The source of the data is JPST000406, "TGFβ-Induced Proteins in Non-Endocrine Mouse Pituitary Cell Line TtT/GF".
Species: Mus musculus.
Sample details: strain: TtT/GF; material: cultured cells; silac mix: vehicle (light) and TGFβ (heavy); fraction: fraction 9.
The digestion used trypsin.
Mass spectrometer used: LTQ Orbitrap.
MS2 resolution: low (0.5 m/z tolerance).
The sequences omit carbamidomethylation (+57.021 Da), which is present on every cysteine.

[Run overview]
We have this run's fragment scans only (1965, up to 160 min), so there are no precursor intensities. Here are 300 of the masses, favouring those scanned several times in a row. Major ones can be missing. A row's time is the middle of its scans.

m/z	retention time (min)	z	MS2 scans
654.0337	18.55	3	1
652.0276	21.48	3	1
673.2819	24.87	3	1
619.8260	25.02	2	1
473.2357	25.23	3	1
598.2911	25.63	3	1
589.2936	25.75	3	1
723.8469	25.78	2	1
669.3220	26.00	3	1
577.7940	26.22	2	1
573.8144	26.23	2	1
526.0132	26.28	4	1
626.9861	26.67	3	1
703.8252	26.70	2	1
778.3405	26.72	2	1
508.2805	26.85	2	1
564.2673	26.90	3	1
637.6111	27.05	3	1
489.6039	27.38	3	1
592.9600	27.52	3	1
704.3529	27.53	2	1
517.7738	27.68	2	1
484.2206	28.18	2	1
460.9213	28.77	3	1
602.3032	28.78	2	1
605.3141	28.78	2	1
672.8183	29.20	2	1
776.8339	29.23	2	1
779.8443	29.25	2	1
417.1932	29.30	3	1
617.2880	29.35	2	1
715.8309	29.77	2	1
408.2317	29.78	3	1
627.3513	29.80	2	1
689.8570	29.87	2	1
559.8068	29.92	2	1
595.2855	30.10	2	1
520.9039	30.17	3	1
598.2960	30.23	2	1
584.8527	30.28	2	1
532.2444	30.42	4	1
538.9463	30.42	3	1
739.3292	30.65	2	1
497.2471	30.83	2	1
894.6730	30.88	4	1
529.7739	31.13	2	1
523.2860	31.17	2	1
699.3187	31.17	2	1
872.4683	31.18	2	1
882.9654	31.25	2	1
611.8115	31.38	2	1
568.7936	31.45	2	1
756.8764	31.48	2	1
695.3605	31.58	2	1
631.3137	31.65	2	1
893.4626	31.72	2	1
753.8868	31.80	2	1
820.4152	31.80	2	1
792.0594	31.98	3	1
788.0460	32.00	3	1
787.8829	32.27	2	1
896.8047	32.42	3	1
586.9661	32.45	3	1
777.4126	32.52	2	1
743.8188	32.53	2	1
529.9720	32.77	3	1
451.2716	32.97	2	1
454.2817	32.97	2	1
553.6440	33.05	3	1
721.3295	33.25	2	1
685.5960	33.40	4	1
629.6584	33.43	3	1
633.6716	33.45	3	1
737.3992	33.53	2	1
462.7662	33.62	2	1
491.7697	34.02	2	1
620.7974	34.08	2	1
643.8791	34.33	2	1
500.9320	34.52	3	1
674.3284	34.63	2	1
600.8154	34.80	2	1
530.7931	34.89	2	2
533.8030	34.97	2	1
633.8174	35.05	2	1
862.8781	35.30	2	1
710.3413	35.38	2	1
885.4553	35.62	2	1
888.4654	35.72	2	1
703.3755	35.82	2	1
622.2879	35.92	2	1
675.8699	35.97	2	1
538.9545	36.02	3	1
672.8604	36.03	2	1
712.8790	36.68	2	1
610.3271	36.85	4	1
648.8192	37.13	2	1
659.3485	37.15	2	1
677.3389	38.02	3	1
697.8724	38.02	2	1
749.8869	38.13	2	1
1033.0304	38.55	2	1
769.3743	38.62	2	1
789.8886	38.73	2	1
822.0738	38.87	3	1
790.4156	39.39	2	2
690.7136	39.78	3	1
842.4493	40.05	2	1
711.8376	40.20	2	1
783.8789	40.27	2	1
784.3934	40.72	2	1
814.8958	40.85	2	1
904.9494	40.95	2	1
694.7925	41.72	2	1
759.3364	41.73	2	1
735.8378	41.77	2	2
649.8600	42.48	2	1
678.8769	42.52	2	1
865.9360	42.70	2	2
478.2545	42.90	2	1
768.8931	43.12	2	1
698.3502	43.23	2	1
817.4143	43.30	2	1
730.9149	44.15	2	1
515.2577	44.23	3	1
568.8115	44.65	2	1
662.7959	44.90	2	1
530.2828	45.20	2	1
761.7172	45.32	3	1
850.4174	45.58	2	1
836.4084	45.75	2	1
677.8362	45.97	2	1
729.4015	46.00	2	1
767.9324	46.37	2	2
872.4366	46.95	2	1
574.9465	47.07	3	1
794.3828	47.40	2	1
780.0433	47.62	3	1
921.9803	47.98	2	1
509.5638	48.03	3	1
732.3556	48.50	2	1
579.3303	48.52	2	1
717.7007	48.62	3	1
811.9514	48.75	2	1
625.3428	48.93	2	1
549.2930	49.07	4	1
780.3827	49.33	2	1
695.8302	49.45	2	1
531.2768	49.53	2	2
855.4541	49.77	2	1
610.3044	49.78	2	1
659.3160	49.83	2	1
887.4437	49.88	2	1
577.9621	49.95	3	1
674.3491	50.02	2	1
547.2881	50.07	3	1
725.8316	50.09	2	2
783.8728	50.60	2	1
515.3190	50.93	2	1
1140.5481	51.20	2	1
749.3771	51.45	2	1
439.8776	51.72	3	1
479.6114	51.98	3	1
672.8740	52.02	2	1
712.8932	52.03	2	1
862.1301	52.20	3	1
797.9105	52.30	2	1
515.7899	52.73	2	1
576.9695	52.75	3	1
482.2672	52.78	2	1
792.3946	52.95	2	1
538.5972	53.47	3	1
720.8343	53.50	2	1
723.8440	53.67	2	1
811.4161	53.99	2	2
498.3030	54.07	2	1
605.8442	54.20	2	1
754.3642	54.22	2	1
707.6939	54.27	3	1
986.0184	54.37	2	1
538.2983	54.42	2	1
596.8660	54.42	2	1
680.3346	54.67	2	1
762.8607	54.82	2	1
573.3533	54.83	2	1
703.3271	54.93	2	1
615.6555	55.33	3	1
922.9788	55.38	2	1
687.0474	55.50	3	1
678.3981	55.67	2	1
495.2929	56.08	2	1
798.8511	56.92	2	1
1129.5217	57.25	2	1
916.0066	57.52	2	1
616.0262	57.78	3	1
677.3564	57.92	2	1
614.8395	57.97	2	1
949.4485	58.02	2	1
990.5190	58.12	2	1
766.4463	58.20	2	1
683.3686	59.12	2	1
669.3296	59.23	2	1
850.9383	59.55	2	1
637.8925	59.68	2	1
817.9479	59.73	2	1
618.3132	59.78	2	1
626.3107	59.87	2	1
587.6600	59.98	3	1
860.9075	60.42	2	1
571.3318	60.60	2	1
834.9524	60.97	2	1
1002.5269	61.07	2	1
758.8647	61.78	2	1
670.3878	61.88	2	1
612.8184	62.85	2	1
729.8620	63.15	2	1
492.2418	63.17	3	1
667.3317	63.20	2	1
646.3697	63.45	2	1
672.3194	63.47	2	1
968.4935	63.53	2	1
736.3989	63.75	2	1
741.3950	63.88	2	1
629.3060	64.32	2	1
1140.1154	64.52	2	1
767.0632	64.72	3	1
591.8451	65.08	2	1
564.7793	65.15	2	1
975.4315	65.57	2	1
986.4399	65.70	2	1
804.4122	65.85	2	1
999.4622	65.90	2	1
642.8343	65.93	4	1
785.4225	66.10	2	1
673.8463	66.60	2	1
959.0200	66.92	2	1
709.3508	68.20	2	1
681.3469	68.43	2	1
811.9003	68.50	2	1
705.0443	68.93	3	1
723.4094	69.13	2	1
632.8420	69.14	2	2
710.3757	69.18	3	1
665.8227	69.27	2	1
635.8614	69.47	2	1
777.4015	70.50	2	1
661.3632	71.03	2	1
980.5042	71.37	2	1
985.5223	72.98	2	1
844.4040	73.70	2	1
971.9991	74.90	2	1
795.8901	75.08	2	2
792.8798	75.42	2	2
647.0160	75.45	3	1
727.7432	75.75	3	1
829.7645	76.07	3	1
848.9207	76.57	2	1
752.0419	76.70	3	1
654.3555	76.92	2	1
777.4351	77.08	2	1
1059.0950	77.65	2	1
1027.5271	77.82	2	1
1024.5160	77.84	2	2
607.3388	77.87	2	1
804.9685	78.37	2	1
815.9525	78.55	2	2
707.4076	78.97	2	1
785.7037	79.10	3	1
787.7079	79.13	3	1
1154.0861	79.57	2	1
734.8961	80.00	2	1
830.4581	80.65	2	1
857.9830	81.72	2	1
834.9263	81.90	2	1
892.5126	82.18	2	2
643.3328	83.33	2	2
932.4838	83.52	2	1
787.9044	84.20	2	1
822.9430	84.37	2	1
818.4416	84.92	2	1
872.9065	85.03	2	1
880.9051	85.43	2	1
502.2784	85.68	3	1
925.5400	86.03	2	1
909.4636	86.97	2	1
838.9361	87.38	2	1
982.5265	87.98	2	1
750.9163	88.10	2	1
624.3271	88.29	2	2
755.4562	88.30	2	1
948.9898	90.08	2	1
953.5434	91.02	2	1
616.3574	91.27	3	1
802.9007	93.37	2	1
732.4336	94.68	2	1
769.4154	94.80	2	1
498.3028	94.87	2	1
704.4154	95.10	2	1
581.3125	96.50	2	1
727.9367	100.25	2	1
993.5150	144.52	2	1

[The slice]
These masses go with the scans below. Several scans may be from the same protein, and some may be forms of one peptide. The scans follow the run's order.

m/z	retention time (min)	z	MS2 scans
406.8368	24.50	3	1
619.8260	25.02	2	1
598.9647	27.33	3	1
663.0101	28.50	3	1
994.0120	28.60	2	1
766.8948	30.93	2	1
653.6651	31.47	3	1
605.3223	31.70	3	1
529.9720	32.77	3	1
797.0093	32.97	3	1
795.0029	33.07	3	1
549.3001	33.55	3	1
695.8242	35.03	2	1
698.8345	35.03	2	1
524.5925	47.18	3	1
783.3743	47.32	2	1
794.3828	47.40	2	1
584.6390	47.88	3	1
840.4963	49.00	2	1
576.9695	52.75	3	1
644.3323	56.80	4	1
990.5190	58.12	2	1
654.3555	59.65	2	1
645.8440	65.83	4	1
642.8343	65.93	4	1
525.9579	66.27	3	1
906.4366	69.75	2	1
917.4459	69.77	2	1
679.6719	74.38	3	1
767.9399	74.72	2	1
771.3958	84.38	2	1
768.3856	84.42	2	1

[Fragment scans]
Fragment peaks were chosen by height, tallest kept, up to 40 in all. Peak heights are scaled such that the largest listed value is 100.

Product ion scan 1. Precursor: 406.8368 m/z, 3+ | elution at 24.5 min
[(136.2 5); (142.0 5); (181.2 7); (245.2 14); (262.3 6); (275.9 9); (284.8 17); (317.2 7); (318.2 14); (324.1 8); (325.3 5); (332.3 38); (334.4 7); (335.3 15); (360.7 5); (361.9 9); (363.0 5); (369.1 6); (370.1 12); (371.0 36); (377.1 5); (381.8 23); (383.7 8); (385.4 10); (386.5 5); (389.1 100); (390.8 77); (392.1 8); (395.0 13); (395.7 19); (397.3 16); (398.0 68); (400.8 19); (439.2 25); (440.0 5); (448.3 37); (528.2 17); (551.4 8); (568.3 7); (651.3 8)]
Peptide candidates:
1) YCDPDSYHR[Label:13C(6)], probability 99%
Explained peaks: 181.2: y1, 275.9: y4-18^2+, 284.8: y4^2+, 317.2: b5-18^2+, 318.2: y2, 324.1: b2, 360.7: b6-18^2+, 381.8: y6-18^2+, 390.8: y6^2+, 439.2: b3, 440.0: b3 isotope, 448.3: y7^2+, 528.2: y8^2+, 568.3: y4, 651.3: b5

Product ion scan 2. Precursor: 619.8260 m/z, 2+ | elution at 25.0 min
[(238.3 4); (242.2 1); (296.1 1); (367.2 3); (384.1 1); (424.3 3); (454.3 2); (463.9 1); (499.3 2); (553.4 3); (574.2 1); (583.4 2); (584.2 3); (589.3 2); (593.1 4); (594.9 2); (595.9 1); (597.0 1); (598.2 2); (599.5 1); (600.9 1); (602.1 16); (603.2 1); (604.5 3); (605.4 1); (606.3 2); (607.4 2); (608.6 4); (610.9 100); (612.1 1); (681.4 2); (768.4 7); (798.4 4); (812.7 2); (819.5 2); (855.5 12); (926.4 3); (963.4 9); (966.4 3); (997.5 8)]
Peptide candidates:
1) QIAASSQESVGR[Label:13C(6)], probability 99%
Explained peaks: 238.3: y2, 367.2: b4-17, 424.3: y4, 454.3: b5-17, 499.3: y10^2+, 553.4: y5, 610.9: parent-18^2+, 681.4: y6, 768.4: y7, 798.4: b8-17, 855.5: y8, 926.4: y9, 997.5: y10

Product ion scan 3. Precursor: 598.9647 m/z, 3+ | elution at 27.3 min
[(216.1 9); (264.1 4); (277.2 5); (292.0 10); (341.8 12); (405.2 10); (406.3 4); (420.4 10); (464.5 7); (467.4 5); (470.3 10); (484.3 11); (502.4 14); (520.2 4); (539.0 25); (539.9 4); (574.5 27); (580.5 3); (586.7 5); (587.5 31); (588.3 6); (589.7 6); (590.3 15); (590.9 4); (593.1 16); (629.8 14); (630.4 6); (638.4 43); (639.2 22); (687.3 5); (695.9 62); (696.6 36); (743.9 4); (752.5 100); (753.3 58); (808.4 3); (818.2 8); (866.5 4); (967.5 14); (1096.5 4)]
Peptide candidates:
1) CMIDQAHQEER[Label:13C(6)]PIR[Label:13C(6)], probability 99%
Explained peaks: 264.1: a2, 292.0: b2, 341.8: y5^2+, 405.2: b3, 464.5: y11^3+, 470.3: y7^2+, 502.4: y12^3+ or b4-18, 520.2: b4, 539.0: y8^2+, 574.5: y9^2+, 593.1: parent-18^3+, 629.8: y10-17^2+ or y10-18^2+, 638.4: y10^2+, 695.9: y11^2+, 752.5: y12^2+, 818.2: y13^2+

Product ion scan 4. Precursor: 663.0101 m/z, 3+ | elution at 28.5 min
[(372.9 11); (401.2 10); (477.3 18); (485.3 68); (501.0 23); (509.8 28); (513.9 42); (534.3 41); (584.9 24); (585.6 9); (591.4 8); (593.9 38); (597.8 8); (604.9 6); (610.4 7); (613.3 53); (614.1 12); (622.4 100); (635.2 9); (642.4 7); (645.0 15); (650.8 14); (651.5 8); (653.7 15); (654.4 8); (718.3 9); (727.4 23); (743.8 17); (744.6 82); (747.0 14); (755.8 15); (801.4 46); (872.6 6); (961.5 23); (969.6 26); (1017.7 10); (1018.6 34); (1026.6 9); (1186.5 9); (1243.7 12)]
Peptide candidates:
1) NGDR[Label:13C(6)]GETGPAGPAGPIGPAGAR[Label:13C(6)], probability 90%
Explained peaks: 372.9: y8^2+, 401.2: y9^2+, 477.3: y5, 485.3: y11^2+, 501.0: b11-18^2+, 509.8: b11^2+, 513.9: y12^2+, 534.3: y6, 584.9: b13-18^2+, 593.9: b13^2+, 597.8: y14^2+, 613.3: b14-18^2+, 622.4: b14^2+, 635.2: b6, 718.3: b7-18 or b16-18^2+, 727.4: b16^2+ or y8-17, 744.6: y8, 747.0: b17-18^2+, 755.8: b17^2+, 801.4: y9, 872.6: y10, 961.5: b10, 969.6: y11, 1018.6: b11, 1026.6: y12, 1186.5: b13, 1243.7: b14

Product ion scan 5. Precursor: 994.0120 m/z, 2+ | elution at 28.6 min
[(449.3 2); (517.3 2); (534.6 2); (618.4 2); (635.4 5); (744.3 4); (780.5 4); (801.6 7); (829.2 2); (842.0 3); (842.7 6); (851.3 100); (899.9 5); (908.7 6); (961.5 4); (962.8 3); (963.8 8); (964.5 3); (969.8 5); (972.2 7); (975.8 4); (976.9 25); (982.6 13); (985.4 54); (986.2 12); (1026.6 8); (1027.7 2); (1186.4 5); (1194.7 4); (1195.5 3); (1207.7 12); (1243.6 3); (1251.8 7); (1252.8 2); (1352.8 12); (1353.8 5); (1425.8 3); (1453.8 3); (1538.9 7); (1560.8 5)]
The same neutral mass as scan 4, in a different charge state and at about the same time. The peaks in common include scan 4's b6, b10, b13, b14, y8, y9, y11 and y12.
Peptide candidates:
1) NGDR[Label:13C(6)]GETGPAGPAGPIGPAGAR[Label:13C(6)], probability 99%
Explained peaks: 449.3: b4, 517.3: y6-17, 618.4: b6-17, 635.4: b6, 744.3: y8, 801.6: y9, 851.3: y19^2+, 908.7: y20^2+, 961.5: b10, 969.8: y11, 985.4: parent-18^2+, 1026.6: y12, 1027.7: y12 isotope, 1186.4: b13, 1194.7: y14, 1195.5: y14 isotope, 1243.6: b14, 1251.8: y15, 1252.8: y15 isotope, 1352.8: y16, 1353.8: y16 isotope, 1425.8: a16, 1453.8: b16, 1538.9: y18

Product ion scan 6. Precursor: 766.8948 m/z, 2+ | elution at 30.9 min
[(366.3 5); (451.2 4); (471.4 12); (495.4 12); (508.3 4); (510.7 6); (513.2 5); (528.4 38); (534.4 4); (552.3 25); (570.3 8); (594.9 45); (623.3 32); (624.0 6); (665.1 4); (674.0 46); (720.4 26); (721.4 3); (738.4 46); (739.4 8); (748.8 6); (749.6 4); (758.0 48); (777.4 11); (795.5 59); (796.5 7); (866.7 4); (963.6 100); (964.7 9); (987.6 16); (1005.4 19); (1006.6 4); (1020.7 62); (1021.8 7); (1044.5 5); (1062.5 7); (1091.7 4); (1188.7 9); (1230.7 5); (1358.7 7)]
Peptide candidates:
1) GETGPAGPAGPIGPAGAR, probability 99%
Explained peaks: 471.4: y5, 495.4: b6-18, 510.7: y12^2+, 513.2: b6, 528.4: y6, 552.3: b7-18, 570.3: b7, 594.9: y14^2+, 623.3: y15^2+ or y7-18, 665.1: y16-18^2+, 674.0: y16^2+, 720.4: b9-18, 738.4: y8 or b9, 758.0: parent-18^2+, 777.4: b10-18, 795.5: y9, 796.5: y9 isotope, 866.7: y10, 963.6: y11, 964.7: y11 isotope, 987.6: b12-18, 1005.4: b12, 1020.7: y12, 1021.8: y12 isotope, 1044.5: b13-18, 1062.5: b13, 1091.7: y13, 1188.7: y14, 1230.7: b15, 1358.7: b17

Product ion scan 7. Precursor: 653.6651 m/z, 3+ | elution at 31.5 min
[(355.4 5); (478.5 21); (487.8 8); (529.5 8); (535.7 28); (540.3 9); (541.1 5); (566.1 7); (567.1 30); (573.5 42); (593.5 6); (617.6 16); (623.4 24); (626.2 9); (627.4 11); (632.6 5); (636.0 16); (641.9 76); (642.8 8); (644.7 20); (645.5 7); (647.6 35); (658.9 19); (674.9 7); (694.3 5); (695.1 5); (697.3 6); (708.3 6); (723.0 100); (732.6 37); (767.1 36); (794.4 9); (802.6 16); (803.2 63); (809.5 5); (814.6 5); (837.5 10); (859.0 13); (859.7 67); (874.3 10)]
Peptide candidates:
1) QLLCGAAIGTHEDDK[Label:13C(6)]YR[Label:13C(6)], probability 99%
Explained peaks: 355.4: b3, 478.5: y3, 487.8: y7^2+, 535.7: y14^3+, 567.1: y9^2+, 573.5: y15^3+, 593.5: y4, 623.4: y10^2+, 626.2: b12^2+ or b6-17, 647.6: parent-18^3+, 658.9: y11^2+, 674.9: b13-18^2+, 694.3: y12^2+, 697.3: b7-17, 708.3: y5, 723.0: y13^2+, 732.6: b14-18^2+, 803.2: y14^2+, 809.5: b8-18, 837.5: y6, 859.7: y15^2+

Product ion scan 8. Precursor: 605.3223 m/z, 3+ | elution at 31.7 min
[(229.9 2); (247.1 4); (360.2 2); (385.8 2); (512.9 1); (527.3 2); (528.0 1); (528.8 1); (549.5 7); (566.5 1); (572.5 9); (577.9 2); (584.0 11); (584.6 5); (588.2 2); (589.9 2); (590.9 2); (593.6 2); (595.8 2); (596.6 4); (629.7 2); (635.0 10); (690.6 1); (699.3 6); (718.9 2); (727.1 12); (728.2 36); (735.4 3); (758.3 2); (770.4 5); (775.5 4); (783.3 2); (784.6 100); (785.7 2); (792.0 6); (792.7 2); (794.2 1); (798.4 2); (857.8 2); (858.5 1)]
Peptide candidates:
1) VM[Oxidation]LGETNPADSK[Label:13C(6)]PGTIR[Label:13C(6)], probability 99%
Explained peaks: 247.1: b2, 360.2: b3, 385.8: y7^2+, 549.5: y5, 572.5: y16^3+, 584.0: y11^2+, 635.0: y12^2+, 699.3: y13^2+, 728.2: y14^2+, 770.4: y7, 775.5: y15-18^2+, 784.6: y15^2+, 857.8: y16^2+

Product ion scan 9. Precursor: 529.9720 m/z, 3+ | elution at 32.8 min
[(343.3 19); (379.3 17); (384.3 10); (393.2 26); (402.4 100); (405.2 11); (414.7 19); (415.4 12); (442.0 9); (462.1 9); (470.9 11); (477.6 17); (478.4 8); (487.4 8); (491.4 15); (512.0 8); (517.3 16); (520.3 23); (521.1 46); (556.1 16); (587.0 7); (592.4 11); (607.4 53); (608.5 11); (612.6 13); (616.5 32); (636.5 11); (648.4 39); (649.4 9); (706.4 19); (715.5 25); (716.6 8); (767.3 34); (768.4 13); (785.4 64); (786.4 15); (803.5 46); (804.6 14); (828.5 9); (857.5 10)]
Peptide candidates:
1) R[Label:13C(6)]LEAGDHPVELLAR[Label:13C(6)], probability 99%
Explained peaks: 384.3: b7-18^2+, 393.2: b7^2+ or y7-18^2+, 402.4: y7^2+, 405.2: b3, 442.0: b8^2+, 470.9: y8^2+, 491.4: b9^2+, 556.1: b10^2+, 592.4: y11^2+, 607.4: y5, 608.5: y5 isotope, 612.6: b11^2+, 648.4: b6, 649.4: b6 isotope, 706.4: y6, 767.3: b7-18, 768.4: b7-18 isotope, 785.4: b7, 786.4: b7 isotope, 803.5: y7, 804.6: y7 isotope

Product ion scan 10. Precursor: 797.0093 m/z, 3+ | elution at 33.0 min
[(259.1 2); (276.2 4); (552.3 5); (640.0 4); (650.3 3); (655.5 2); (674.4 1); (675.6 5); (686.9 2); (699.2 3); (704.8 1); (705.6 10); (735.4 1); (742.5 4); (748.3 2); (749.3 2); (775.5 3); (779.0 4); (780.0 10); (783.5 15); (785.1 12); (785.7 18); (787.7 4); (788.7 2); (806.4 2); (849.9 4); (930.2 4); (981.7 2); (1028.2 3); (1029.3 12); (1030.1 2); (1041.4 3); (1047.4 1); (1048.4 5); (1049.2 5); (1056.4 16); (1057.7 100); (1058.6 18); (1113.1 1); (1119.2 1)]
Peptide candidates:
1) FQGPTCETCQTCLGVCAEHK[Label:13C(6)], probability 90%
Explained peaks: 276.2: b2, 650.3: y5, 705.6: y18^3+, 748.3: y19^3+, 783.5: b13-18^2+, 785.7: y13^2+, 849.9: y14^2+, 930.2: y15^2+, 1029.3: y17^2+, 1041.4: b18-18^2+, 1048.4: y18-18^2+, 1057.7: y18^2+

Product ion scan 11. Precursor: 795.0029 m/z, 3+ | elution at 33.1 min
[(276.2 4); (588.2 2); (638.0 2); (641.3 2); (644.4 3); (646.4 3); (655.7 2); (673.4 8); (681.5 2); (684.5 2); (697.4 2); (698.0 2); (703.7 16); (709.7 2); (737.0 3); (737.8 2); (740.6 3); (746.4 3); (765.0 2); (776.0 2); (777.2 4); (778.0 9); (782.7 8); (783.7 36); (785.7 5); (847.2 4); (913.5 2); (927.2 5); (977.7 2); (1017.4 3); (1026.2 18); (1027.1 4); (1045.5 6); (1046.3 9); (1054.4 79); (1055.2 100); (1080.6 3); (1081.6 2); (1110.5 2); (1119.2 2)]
Compared with scan 10, this peptide measures about 6.02 Da lighter. Shared peaks include that scan's b2. Moved by the same mass, divided by the ion's charge: scan 10's y5 to 644.4, y14^2+ to 847.2, y15^2+ to 927.2, y17^2+ to 1026.2, y18^2+ to 1054.4.
Peptide candidates:
1) FQGPTCETCQTCLGVCAEHK, probability 99%
Explained peaks: 276.2: b2, 644.4: y5, 673.4: b6-18, 684.5: y17^3+, 703.7: y18^3+, 783.7: b13-18^2+, 847.2: y14^2+, 927.2: y15^2+, 977.7: y16^2+, 1026.2: y17^2+, 1045.5: y18-18^2+, 1046.3: y18-17^2+, 1054.4: y18^2+

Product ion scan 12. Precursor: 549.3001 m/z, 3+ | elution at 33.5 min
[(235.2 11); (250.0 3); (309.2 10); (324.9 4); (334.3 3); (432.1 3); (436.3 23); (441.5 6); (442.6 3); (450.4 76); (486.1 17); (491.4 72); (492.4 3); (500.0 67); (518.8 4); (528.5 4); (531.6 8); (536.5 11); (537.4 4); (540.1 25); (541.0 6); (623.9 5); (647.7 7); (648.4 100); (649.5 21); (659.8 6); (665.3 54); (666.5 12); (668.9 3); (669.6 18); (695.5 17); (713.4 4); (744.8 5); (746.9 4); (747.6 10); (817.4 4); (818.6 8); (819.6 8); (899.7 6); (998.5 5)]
Peptide candidates:
1) R[Label:13C(6)]FPEEPHVPLEQR[Label:13C(6)], probability 99%
Explained peaks: 309.2: y2, 450.4: b7^2+, 491.4: y8^2+, 500.0: b8^2+, 536.5: b4, 537.4: b4 isotope, 648.4: y5, 649.5: y5 isotope, 665.3: b5, 666.5: b5 isotope, 668.9: y11^2+, 669.6: b11^2+, 747.6: y6, 899.7: b7, 998.5: b8

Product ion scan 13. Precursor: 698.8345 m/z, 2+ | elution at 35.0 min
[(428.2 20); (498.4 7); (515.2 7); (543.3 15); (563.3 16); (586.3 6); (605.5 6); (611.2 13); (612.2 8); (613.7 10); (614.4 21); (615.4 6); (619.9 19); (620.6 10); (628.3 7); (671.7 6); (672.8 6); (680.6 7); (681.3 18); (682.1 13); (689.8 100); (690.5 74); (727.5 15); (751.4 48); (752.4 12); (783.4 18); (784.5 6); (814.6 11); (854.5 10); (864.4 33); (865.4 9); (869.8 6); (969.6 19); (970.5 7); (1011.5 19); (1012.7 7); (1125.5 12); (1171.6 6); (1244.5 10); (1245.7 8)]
Peptide candidates:
1) GTINFLHADCDK[Label:13C(6)], probability 99%
Explained peaks: 428.2: y3, 515.2: b5-18, 543.3: y4, 563.3: y9^2+, 614.4: y5, 615.4: y5 isotope, 619.9: y10^2+, 628.3: b6-18, 689.8: parent-18^2+, 751.4: y6, 752.4: y6 isotope, 783.4: b7, 784.5: b7 isotope, 854.5: b8, 864.4: y7, 865.4: y7 isotope, 969.6: b9, 970.5: b9 isotope, 1011.5: y8, 1012.7: y8 isotope, 1125.5: y9, 1244.5: b11

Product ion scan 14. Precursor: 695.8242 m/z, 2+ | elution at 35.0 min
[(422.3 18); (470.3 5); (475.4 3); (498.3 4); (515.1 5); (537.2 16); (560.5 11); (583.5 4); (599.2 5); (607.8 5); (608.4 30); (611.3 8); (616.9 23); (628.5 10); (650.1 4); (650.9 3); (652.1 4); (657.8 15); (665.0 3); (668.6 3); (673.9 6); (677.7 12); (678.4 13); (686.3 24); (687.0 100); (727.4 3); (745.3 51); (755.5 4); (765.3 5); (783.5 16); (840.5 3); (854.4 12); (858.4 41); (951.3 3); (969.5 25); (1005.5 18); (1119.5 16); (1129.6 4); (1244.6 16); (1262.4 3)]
Against scan 13, this peptide measures about 6.02 Da lighter. The peaks in common include that scan's b7, b8, b9 and b11. Moved by the same mass: scan 13's y3 to 422.3, y4 to 537.2, y5 to 608.4, y6 to 745.3, y7 to 858.4.
Peptide candidates:
1) GTINFLHADCDK, probability 99%
Explained peaks: 422.3: y3, 537.2: y4, 560.5: y9^2+, 608.4: y5, 616.9: y10^2+, 628.5: b6-18, 687.0: parent-18^2+, 727.4: y6-18, 745.3: y6, 755.5: a7, 783.5: b7, 840.5: y7-18, 854.4: b8, 858.4: y7, 969.5: b9, 1005.5: y8, 1119.5: y9, 1129.6: b10, 1244.6: b11

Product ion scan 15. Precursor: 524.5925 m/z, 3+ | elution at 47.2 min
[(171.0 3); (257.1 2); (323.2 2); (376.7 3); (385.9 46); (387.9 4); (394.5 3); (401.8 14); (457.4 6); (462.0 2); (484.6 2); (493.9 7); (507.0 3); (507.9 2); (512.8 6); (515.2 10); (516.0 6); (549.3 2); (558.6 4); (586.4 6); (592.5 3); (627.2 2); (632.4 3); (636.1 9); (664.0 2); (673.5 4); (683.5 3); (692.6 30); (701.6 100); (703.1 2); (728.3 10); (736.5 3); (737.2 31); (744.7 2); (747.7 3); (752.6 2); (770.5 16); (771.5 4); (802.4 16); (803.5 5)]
Peptide candidates:
1) VAMSHFEPSEYIR[Label:13C(6)], probability 99%
Explained peaks: 385.9: y6^2+, 401.8: b7^2+, 457.4: y3, 493.9: b9^2+, 515.2: y8-18^2+ or y8-17^2+, 549.3: b10-18^2+, 558.6: b10^2+, 586.4: y4, 592.5: y9^2+, 636.1: y10^2+, 692.6: y11-18^2+, 701.6: y11^2+, 728.3: y12-18^2+ or y12-17^2+, 737.2: y12^2+, 770.5: y6, 771.5: y6 isotope, 802.4: b7, 803.5: b7 isotope

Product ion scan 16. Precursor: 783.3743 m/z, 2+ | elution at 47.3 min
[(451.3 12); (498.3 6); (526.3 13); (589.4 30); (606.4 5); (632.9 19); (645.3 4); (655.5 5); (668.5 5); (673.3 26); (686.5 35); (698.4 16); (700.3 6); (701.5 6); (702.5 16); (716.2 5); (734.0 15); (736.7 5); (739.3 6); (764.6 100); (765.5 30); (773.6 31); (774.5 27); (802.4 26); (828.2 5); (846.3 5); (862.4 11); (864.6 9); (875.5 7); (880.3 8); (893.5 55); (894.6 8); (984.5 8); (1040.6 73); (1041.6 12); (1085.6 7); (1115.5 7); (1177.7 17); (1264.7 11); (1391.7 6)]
Against scan 15, the neutral mass is about 6.02 Da lighter. The peaks in common include scan 15's b7. Shifted by that mass, divided by the ion's charge: scan 15's y3 to 451.3, y6 to 764.6, y9^2+ to 589.4, y10^2+ to 632.9, y11^2+ to 698.4.
Peptide candidates:
1) VAMSHFEPSEYIR, probability 99%
Explained peaks: 451.3: y3, 498.3: a5, 526.3: b5, 589.4: y9^2+, 632.9: y10^2+, 655.5: b6-18, 673.3: b6, 698.4: y11^2+, 734.0: y12^2+, 764.6: y6, 765.5: y6 isotope, 802.4: b7, 875.5: y7-18, 893.5: y7, 894.6: y7 isotope, 1040.6: y8, 1041.6: y8 isotope, 1115.5: b10, 1177.7: y9, 1264.7: y10, 1391.7: b12

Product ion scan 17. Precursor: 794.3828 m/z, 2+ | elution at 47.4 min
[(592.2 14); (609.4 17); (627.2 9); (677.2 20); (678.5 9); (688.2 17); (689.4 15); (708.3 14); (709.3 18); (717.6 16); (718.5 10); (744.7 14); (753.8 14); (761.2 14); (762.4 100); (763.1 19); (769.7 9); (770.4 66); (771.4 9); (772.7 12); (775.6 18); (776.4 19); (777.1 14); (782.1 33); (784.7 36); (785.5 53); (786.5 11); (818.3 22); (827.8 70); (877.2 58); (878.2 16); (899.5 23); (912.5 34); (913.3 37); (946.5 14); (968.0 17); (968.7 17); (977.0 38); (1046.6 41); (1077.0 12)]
Compared with scan 15, this peptide measures about 16.00 Da heavier. Shared peaks include scan 15's y6. Shifted by that mass, divided by the ion's charge: that scan's b7 to 818.3, y11^2+ to 709.3.
Peptide candidates:
1) VAM[Oxidation]SHFEPSEYIR[Label:13C(6)], probability 99%
Explained peaks: 709.3: y11^2+, 770.4: y6, 771.4: y6 isotope, 785.5: parent-18^2+, 818.3: b7, 899.5: y7, 1046.6: y8

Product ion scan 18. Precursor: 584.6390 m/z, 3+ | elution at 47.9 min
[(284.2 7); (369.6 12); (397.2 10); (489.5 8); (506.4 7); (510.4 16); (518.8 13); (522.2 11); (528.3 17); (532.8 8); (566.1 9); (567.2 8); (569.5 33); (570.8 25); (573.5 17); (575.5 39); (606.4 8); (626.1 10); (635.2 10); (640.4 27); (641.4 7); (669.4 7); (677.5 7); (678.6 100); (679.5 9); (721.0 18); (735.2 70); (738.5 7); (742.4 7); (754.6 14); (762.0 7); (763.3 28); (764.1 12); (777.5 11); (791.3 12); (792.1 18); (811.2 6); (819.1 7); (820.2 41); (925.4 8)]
Peptide candidates:
1) LGLLSQESADGYSHLR[Label:13C(6)], probability 99%
Explained peaks: 284.2: b3, 397.2: b4, 506.4: y9^2+, 570.8: y10^2+, 635.2: y11^2+, 669.4: y12-18^2+, 678.6: y12^2+, 721.0: b14-18^2+, 735.2: y13^2+, 738.5: y6, 777.5: b15-18^2+, 791.3: y14^2+, 820.2: y15^2+

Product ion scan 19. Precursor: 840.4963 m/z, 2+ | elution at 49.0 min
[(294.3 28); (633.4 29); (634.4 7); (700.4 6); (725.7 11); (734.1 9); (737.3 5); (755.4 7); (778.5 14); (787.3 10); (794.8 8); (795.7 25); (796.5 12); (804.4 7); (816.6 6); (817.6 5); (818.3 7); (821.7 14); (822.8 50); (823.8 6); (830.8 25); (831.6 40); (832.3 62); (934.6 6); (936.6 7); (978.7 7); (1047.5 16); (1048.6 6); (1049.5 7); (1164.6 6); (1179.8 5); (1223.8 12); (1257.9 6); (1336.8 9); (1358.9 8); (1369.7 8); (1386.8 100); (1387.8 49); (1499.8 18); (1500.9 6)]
Peptide candidates:
1) NVILSSAAER[Label:13C(6)]PLEIR[Label:13C(6)], probability 90%
Explained peaks: 294.3: y2, 633.4: y5, 634.4: y5 isotope, 734.1: y13^2+, 778.5: y6-17, 795.7: y6, 796.5: y6 isotope, 831.6: parent-18^2+, 978.7: y8-17, 1047.5: b10, 1049.5: y9-17, 1223.8: y11-17, 1257.9: b12, 1336.8: y12-17, 1358.9: a13, 1369.7: b13-17, 1386.8: b13, 1387.8: b13 isotope, 1499.8: b14, 1500.9: b14 isotope

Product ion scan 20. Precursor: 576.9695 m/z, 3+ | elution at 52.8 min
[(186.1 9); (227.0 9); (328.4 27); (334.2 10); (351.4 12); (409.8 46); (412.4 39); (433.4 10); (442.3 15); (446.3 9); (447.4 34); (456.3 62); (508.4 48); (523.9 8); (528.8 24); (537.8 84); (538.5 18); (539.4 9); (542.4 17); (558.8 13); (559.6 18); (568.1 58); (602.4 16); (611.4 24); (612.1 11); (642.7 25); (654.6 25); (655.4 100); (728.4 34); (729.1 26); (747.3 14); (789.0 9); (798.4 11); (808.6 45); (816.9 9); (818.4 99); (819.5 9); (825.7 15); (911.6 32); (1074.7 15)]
Peptide candidates:
1) ITHPVYSLYFPEEK[Label:13C(6)], probability 90%
Explained peaks: 328.4: y5^2+, 334.2: b3-18, 409.8: y6^2+, 447.4: b8-18^2+, 456.3: b8^2+, 508.4: y4, 528.8: b9-18^2+, 537.8: b9^2+, 602.4: b10-18^2+, 611.4: b10^2+, 655.4: y5, 789.0: b13^2+, 798.4: b7, 808.6: y13^2+, 818.4: y6, 819.5: y6 isotope, 911.6: b8, 1074.7: b9

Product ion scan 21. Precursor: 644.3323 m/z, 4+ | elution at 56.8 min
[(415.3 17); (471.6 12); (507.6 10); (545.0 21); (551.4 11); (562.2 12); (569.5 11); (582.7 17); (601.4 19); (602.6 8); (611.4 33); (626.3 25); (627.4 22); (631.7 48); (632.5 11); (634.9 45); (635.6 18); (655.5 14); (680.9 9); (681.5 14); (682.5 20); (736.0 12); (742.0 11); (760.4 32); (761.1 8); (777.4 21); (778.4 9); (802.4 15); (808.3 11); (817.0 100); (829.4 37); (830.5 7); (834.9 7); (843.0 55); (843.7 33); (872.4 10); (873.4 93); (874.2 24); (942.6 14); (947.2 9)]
Peptide candidates:
1) AVLK[Label:13C(6)]DPNDHTVCYLLFANQSEK[Label:13C(6)], probability 90%
Explained peaks: 415.3: y7^2+, 507.6: b13^3+, 611.4: y5, 682.5: y6, 760.4: b13^2+, 802.4: y20^3+ or b21-18^3+, 817.0: b14^2+, 829.4: y7, 830.5: y7 isotope, 873.4: b15^2+, 942.6: y8, 947.2: b16^2+

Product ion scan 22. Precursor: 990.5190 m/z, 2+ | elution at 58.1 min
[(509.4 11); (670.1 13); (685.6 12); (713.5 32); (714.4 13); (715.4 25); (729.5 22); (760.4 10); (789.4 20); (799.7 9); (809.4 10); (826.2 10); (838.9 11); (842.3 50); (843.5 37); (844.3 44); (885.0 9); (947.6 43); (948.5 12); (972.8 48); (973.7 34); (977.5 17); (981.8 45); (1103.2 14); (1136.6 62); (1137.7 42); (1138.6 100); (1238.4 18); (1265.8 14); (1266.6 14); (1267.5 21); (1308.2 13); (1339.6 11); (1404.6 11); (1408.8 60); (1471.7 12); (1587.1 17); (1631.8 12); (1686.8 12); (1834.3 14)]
Peptide candidates: no peptide assigned

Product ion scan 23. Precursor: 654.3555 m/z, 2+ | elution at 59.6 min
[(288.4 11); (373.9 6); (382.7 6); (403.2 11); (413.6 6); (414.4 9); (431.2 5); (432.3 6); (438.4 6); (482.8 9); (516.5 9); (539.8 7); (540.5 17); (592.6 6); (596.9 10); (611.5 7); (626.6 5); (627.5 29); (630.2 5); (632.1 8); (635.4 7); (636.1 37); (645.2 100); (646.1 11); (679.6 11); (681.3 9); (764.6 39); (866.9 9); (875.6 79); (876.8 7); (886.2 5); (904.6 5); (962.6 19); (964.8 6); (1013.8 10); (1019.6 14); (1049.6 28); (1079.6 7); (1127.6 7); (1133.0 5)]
Peptide candidates:
1) DLDSLHSFVLR[Label:13C(6)], probability 98%
Explained peaks: 373.9: y6-18^2+, 403.2: a4, 431.2: b4, 482.8: y8^2+, 540.5: y4, 596.9: y10^2+, 627.5: y5, 645.2: parent-18^2+, 681.3: b6, 764.6: y6, 964.8: y8, 1079.6: y9, 1127.6: b10

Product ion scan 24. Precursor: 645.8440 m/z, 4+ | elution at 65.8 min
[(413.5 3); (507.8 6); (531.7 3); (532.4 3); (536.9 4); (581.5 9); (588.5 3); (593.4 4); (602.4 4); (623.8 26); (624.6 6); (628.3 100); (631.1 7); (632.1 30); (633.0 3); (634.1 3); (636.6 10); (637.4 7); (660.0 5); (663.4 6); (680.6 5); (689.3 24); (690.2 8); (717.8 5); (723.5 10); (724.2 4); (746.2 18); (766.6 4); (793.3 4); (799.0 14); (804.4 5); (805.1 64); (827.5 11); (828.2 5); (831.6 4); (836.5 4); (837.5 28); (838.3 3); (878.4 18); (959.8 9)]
Peptide candidates:
1) APDELHYTYLDTFGR[Label:13C(6)]PVIVAYK[Label:13C(6)], probability 99%
Explained peaks: 581.5: y10^2+ or y5-18, 628.3: b16^3+, 632.1: y11^2+, 660.0: b11^2+, 663.4: b6, 689.3: y12^2+, 723.5: y18^3+, 746.2: y13^2+, 805.1: y20^3+, 827.5: y14^2+, 837.5: y21^3+, 878.4: y15^2+, 959.8: y16^2+

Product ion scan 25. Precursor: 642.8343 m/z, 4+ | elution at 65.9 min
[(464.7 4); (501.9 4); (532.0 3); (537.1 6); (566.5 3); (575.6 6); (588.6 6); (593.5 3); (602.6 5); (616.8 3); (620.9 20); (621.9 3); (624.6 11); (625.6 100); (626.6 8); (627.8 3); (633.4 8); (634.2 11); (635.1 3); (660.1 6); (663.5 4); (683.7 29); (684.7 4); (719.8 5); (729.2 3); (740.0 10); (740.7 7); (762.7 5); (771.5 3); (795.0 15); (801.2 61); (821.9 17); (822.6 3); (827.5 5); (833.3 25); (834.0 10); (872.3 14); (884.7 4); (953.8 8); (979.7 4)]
Relative to scan 24, this peptide measures about 12.04 Da lighter. Recurring here: that scan's b6. Moved by the same mass, divided by the ion's charge: that scan's y12^2+ to 683.7, y13^2+ to 740.0, y14^2+ to 821.9, y15^2+ to 872.3, y20^3+ to 801.2.
Peptide candidates:
1) APDELHYTYLDTFGRPVIVAYK, probability 99%
Explained peaks: 593.5: y5, 625.6: y11^2+, 663.5: b6, 683.7: y12^2+, 740.0: y13^2+, 771.5: y7-18, 801.2: y20^3+, 821.9: y14^2+, 833.3: y21^3+, 872.3: y15^2+

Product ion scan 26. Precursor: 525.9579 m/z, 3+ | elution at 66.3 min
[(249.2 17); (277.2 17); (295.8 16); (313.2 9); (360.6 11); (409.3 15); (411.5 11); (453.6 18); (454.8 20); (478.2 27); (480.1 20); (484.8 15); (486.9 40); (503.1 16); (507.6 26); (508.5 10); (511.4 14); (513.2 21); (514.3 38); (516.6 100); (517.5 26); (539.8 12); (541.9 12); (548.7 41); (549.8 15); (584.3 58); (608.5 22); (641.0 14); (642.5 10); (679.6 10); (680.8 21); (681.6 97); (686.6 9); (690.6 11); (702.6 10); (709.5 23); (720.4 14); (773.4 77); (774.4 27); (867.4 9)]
Peptide candidates:
1) VPPAINQFTQALDR[Label:13C(6)], probability 99%
Explained peaks: 360.6: b7^2+, 409.3: y3, 478.2: b5, 480.1: y4, 484.8: b9^2+, 539.8: b10-18^2+, 548.7: b10^2+, 584.3: b11^2+, 641.0: b12^2+, 690.6: y12^2+, 709.5: y6, 720.4: b7, 867.4: b8

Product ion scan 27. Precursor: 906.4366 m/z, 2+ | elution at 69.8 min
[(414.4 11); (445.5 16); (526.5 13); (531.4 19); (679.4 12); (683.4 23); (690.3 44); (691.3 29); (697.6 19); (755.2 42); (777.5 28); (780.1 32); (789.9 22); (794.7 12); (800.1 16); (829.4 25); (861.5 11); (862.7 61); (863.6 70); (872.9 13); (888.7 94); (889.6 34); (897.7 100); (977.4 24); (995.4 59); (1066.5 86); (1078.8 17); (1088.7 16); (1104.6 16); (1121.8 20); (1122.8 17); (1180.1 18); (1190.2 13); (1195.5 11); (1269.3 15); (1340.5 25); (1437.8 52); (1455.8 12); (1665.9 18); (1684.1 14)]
Peptide candidates:
1) QSTQVMAASMSAFDPLK, probability 99%
Explained peaks: 690.3: y6, 777.5: y7, 789.9: y15-18^2+, 897.7: parent-18^2+, 977.4: y9-18, 995.4: y9, 1066.5: y10, 1104.6: b11-18, 1340.5: b13, 1455.8: b14, 1665.9: b16 or y16-18

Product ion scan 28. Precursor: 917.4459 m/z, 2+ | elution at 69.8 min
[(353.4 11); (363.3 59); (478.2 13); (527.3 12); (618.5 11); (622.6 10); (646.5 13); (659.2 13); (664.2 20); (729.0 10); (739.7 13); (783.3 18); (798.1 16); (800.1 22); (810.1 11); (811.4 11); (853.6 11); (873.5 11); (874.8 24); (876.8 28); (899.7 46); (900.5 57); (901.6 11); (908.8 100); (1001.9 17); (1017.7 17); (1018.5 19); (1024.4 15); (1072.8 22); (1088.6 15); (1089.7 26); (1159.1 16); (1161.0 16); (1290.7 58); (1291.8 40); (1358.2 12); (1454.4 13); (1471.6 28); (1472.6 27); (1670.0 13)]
Peptide candidates:
1) QSTQVMAASM[Oxidation]SAFDPLK[Label:13C(6)], probability 99%
Explained peaks: 363.3: y3, 478.2: y4, 527.3: b5-17, 783.3: y7, 810.1: y15^2+, 853.6: y16^2+, 908.8: parent-18^2+, 1017.7: y9, 1088.6: y10, 1290.7: y12, 1291.8: y12 isotope, 1471.6: b14, 1472.6: b14 isotope

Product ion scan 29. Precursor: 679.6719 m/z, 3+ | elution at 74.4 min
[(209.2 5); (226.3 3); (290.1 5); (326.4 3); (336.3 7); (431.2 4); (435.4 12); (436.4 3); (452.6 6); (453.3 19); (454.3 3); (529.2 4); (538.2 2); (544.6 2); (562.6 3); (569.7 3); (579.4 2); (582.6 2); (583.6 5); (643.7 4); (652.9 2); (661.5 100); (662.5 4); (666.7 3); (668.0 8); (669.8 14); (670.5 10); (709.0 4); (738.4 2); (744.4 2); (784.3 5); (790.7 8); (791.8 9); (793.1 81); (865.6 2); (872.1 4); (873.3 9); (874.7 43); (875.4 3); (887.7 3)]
Peptide candidates:
1) CEYPAACNALETLLIHR[Label:13C(6)], probability 90%
Explained peaks: 290.1: b2, 431.2: y3, 435.4: y7-18^2+ or b3-18, 453.3: b3, 454.3: b3 isotope, 544.6: y4, 709.0: y12^2+, 744.4: y13^2+, 793.1: y14^2+, 874.7: y15^2+, 887.7: y7

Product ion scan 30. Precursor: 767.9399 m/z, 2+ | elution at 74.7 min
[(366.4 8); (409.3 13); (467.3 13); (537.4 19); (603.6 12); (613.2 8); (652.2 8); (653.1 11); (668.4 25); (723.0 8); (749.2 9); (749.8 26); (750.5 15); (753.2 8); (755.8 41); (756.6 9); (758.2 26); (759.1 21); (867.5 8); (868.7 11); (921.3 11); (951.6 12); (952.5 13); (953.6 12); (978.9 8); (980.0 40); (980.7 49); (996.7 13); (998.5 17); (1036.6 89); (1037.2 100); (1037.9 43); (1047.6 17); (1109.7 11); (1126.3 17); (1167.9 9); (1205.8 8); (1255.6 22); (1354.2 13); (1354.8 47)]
Peptide candidates:
1) NVIVLQTVMQEVR[Label:13C(6)], probability 99%
Explained peaks: 409.3: y3 or b4-17, 537.4: y4, 668.4: y5, 750.5: b7-18 or y6-17, 867.5: b8, 868.7: y7, 980.7: b9-18, 996.7: y8, 998.5: b9, 1109.7: y9, 1255.6: b11, 1354.8: b12

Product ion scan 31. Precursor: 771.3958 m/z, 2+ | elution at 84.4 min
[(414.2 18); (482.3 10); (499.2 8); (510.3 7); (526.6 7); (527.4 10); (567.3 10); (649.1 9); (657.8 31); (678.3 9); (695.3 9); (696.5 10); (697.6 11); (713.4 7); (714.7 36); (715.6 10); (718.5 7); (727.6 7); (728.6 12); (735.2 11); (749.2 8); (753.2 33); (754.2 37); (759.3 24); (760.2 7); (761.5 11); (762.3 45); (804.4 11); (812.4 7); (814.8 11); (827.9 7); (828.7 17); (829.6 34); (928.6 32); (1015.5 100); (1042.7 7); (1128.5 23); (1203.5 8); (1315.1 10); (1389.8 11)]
Peptide candidates:
1) LNWLSVDFNNWK[Label:13C(6)], probability 99%
Explained peaks: 414.2: b3, 510.3: b4-17, 527.4: b4, 567.3: y4, 649.1: y10-18^2+, 657.8: y10^2+, 696.5: y5-18 or b6-17, 697.6: y5-17, 713.4: b6, 714.7: y5, 715.6: y5 isotope, 762.3: parent-18^2+, 812.4: y6-17, 828.7: b7, 829.6: y6, 928.6: y7, 1015.5: y8, 1128.5: y9, 1203.5: b10, 1389.8: b11

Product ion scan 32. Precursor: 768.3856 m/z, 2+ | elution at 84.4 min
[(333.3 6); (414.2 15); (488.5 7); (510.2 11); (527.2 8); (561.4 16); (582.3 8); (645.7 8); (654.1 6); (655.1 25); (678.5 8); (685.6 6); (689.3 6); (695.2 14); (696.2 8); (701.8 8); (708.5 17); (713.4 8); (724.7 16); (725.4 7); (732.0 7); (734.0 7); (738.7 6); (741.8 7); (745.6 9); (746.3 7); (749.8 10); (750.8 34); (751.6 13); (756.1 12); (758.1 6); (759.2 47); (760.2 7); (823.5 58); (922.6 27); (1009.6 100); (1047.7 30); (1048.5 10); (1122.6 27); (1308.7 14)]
Compared with scan 31, this peptide measures about 6.02 Da lighter. Shared peaks include scan 31's b3, b4 and b6. Shifted by that mass: that scan's y4 to 561.4, y5 to 708.5, y6 to 823.5, y7 to 922.6, y8 to 1009.6.
Peptide candidates:
1) LNWLSVDFNNWK, probability 99%
Explained peaks: 333.3: y2, 414.2: b3, 510.2: b4-17, 527.2: b4, 561.4: y4, 655.1: y10^2+, 685.6: a6, 708.5: y5, 713.4: b6, 759.2: parent-18^2+, 823.5: y6, 922.6: y7, 1009.6: y8, 1122.6: y9, 1308.7: y10

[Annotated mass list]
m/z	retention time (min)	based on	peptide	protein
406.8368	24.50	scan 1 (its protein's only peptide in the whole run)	YCDPDSYHR[Label:13C(6)]	U2af2 (rests on one peptide)
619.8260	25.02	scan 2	QIAASSQESVGR[Label:13C(6)]	Aldh18a1
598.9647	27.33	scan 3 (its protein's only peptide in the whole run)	CMIDQAHQEER[Label:13C(6)]PIR[Label:13C(6)]	Eif3k (rests on one peptide)
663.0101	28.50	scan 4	NGDR[Label:13C(6)]GETGPAGPAGPIGPAGAR[Label:13C(6)]	Col1a1
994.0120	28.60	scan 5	NGDR[Label:13C(6)]GETGPAGPAGPIGPAGAR[Label:13C(6)]	Col1a1
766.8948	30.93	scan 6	GETGPAGPAGPIGPAGAR	Col1a1
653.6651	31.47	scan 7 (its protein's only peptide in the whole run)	QLLCGAAIGTHEDDK[Label:13C(6)]YR[Label:13C(6)]	Impdh2 (rests on one peptide)
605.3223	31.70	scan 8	VM[Oxidation]LGETNPADSK[Label:13C(6)]PGTIR[Label:13C(6)]	Nme1nme2 (or a close relative)
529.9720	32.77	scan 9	R[Label:13C(6)]LEAGDHPVELLAR[Label:13C(6)]	Sparc
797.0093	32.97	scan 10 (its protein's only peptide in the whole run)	FQGPTCETCQTCLGVCAEHK[Label:13C(6)]	Itgb1 (rests on one peptide)
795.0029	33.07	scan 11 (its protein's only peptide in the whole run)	FQGPTCETCQTCLGVCAEHK	Itgb1 (rests on one peptide)
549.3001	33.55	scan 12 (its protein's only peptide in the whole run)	R[Label:13C(6)]FPEEPHVPLEQR[Label:13C(6)]	Nt5c (rests on one peptide)
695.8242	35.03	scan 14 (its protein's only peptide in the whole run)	GTINFLHADCDK	Erp44 (rests on one peptide)
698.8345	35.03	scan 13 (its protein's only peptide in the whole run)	GTINFLHADCDK[Label:13C(6)]	Erp44 (rests on one peptide)
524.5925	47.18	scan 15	VAMSHFEPSEYIR[Label:13C(6)]	Aco2
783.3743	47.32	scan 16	VAMSHFEPSEYIR	Aco2
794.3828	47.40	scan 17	VAM[Oxidation]SHFEPSEYIR[Label:13C(6)]	Aco2
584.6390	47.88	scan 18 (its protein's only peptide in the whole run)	LGLLSQESADGYSHLR[Label:13C(6)]	Rai14 (rests on one peptide)
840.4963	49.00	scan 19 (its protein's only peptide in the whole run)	NVILSSAAER[Label:13C(6)]PLEIR[Label:13C(6)]	Rpp30 (rests on one peptide)
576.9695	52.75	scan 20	ITHPVYSLYFPEEK[Label:13C(6)]	Sec63
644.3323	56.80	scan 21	AVLK[Label:13C(6)]DPNDHTVCYLLFANQSEK[Label:13C(6)]	Cyb5r3
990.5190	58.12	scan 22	unknown	-
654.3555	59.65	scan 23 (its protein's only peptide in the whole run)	DLDSLHSFVLR[Label:13C(6)]	Txndc5 (rests on one peptide)
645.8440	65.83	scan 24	APDELHYTYLDTFGR[Label:13C(6)]PVIVAYK[Label:13C(6)]	Rpn1
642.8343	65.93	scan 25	APDELHYTYLDTFGRPVIVAYK	Rpn1
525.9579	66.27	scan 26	VPPAINQFTQALDR[Label:13C(6)]	Rpl7a
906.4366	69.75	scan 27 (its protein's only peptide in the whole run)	QSTQVMAASMSAFDPLK	Tfg (rests on one peptide)
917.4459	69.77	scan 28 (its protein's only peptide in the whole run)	QSTQVMAASM[Oxidation]SAFDPLK[Label:13C(6)]	Tfg (rests on one peptide)
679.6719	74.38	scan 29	CEYPAACNALETLLIHR[Label:13C(6)]	Aldh18a1
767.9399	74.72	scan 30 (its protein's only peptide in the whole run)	NVIVLQTVMQEVR[Label:13C(6)]	Dis3 (rests on one peptide)
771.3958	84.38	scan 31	LNWLSVDFNNWK[Label:13C(6)]	Ptges3
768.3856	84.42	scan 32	LNWLSVDFNNWK	Ptges3

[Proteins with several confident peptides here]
- Scans 2 and 29: 2 peptides of Delta-1-pyrroline-5-carboxylate synthase (Aldh18a1, Q9Z110). These scans cover residues 442-453 and 606-622 of its 795 residues.
- Scans 4, 5 and 6: 2 peptides of Collagen alpha-1(I) chain (Col1a1, P11087). These scans cover residues 1052-1073 of its 1453 residues.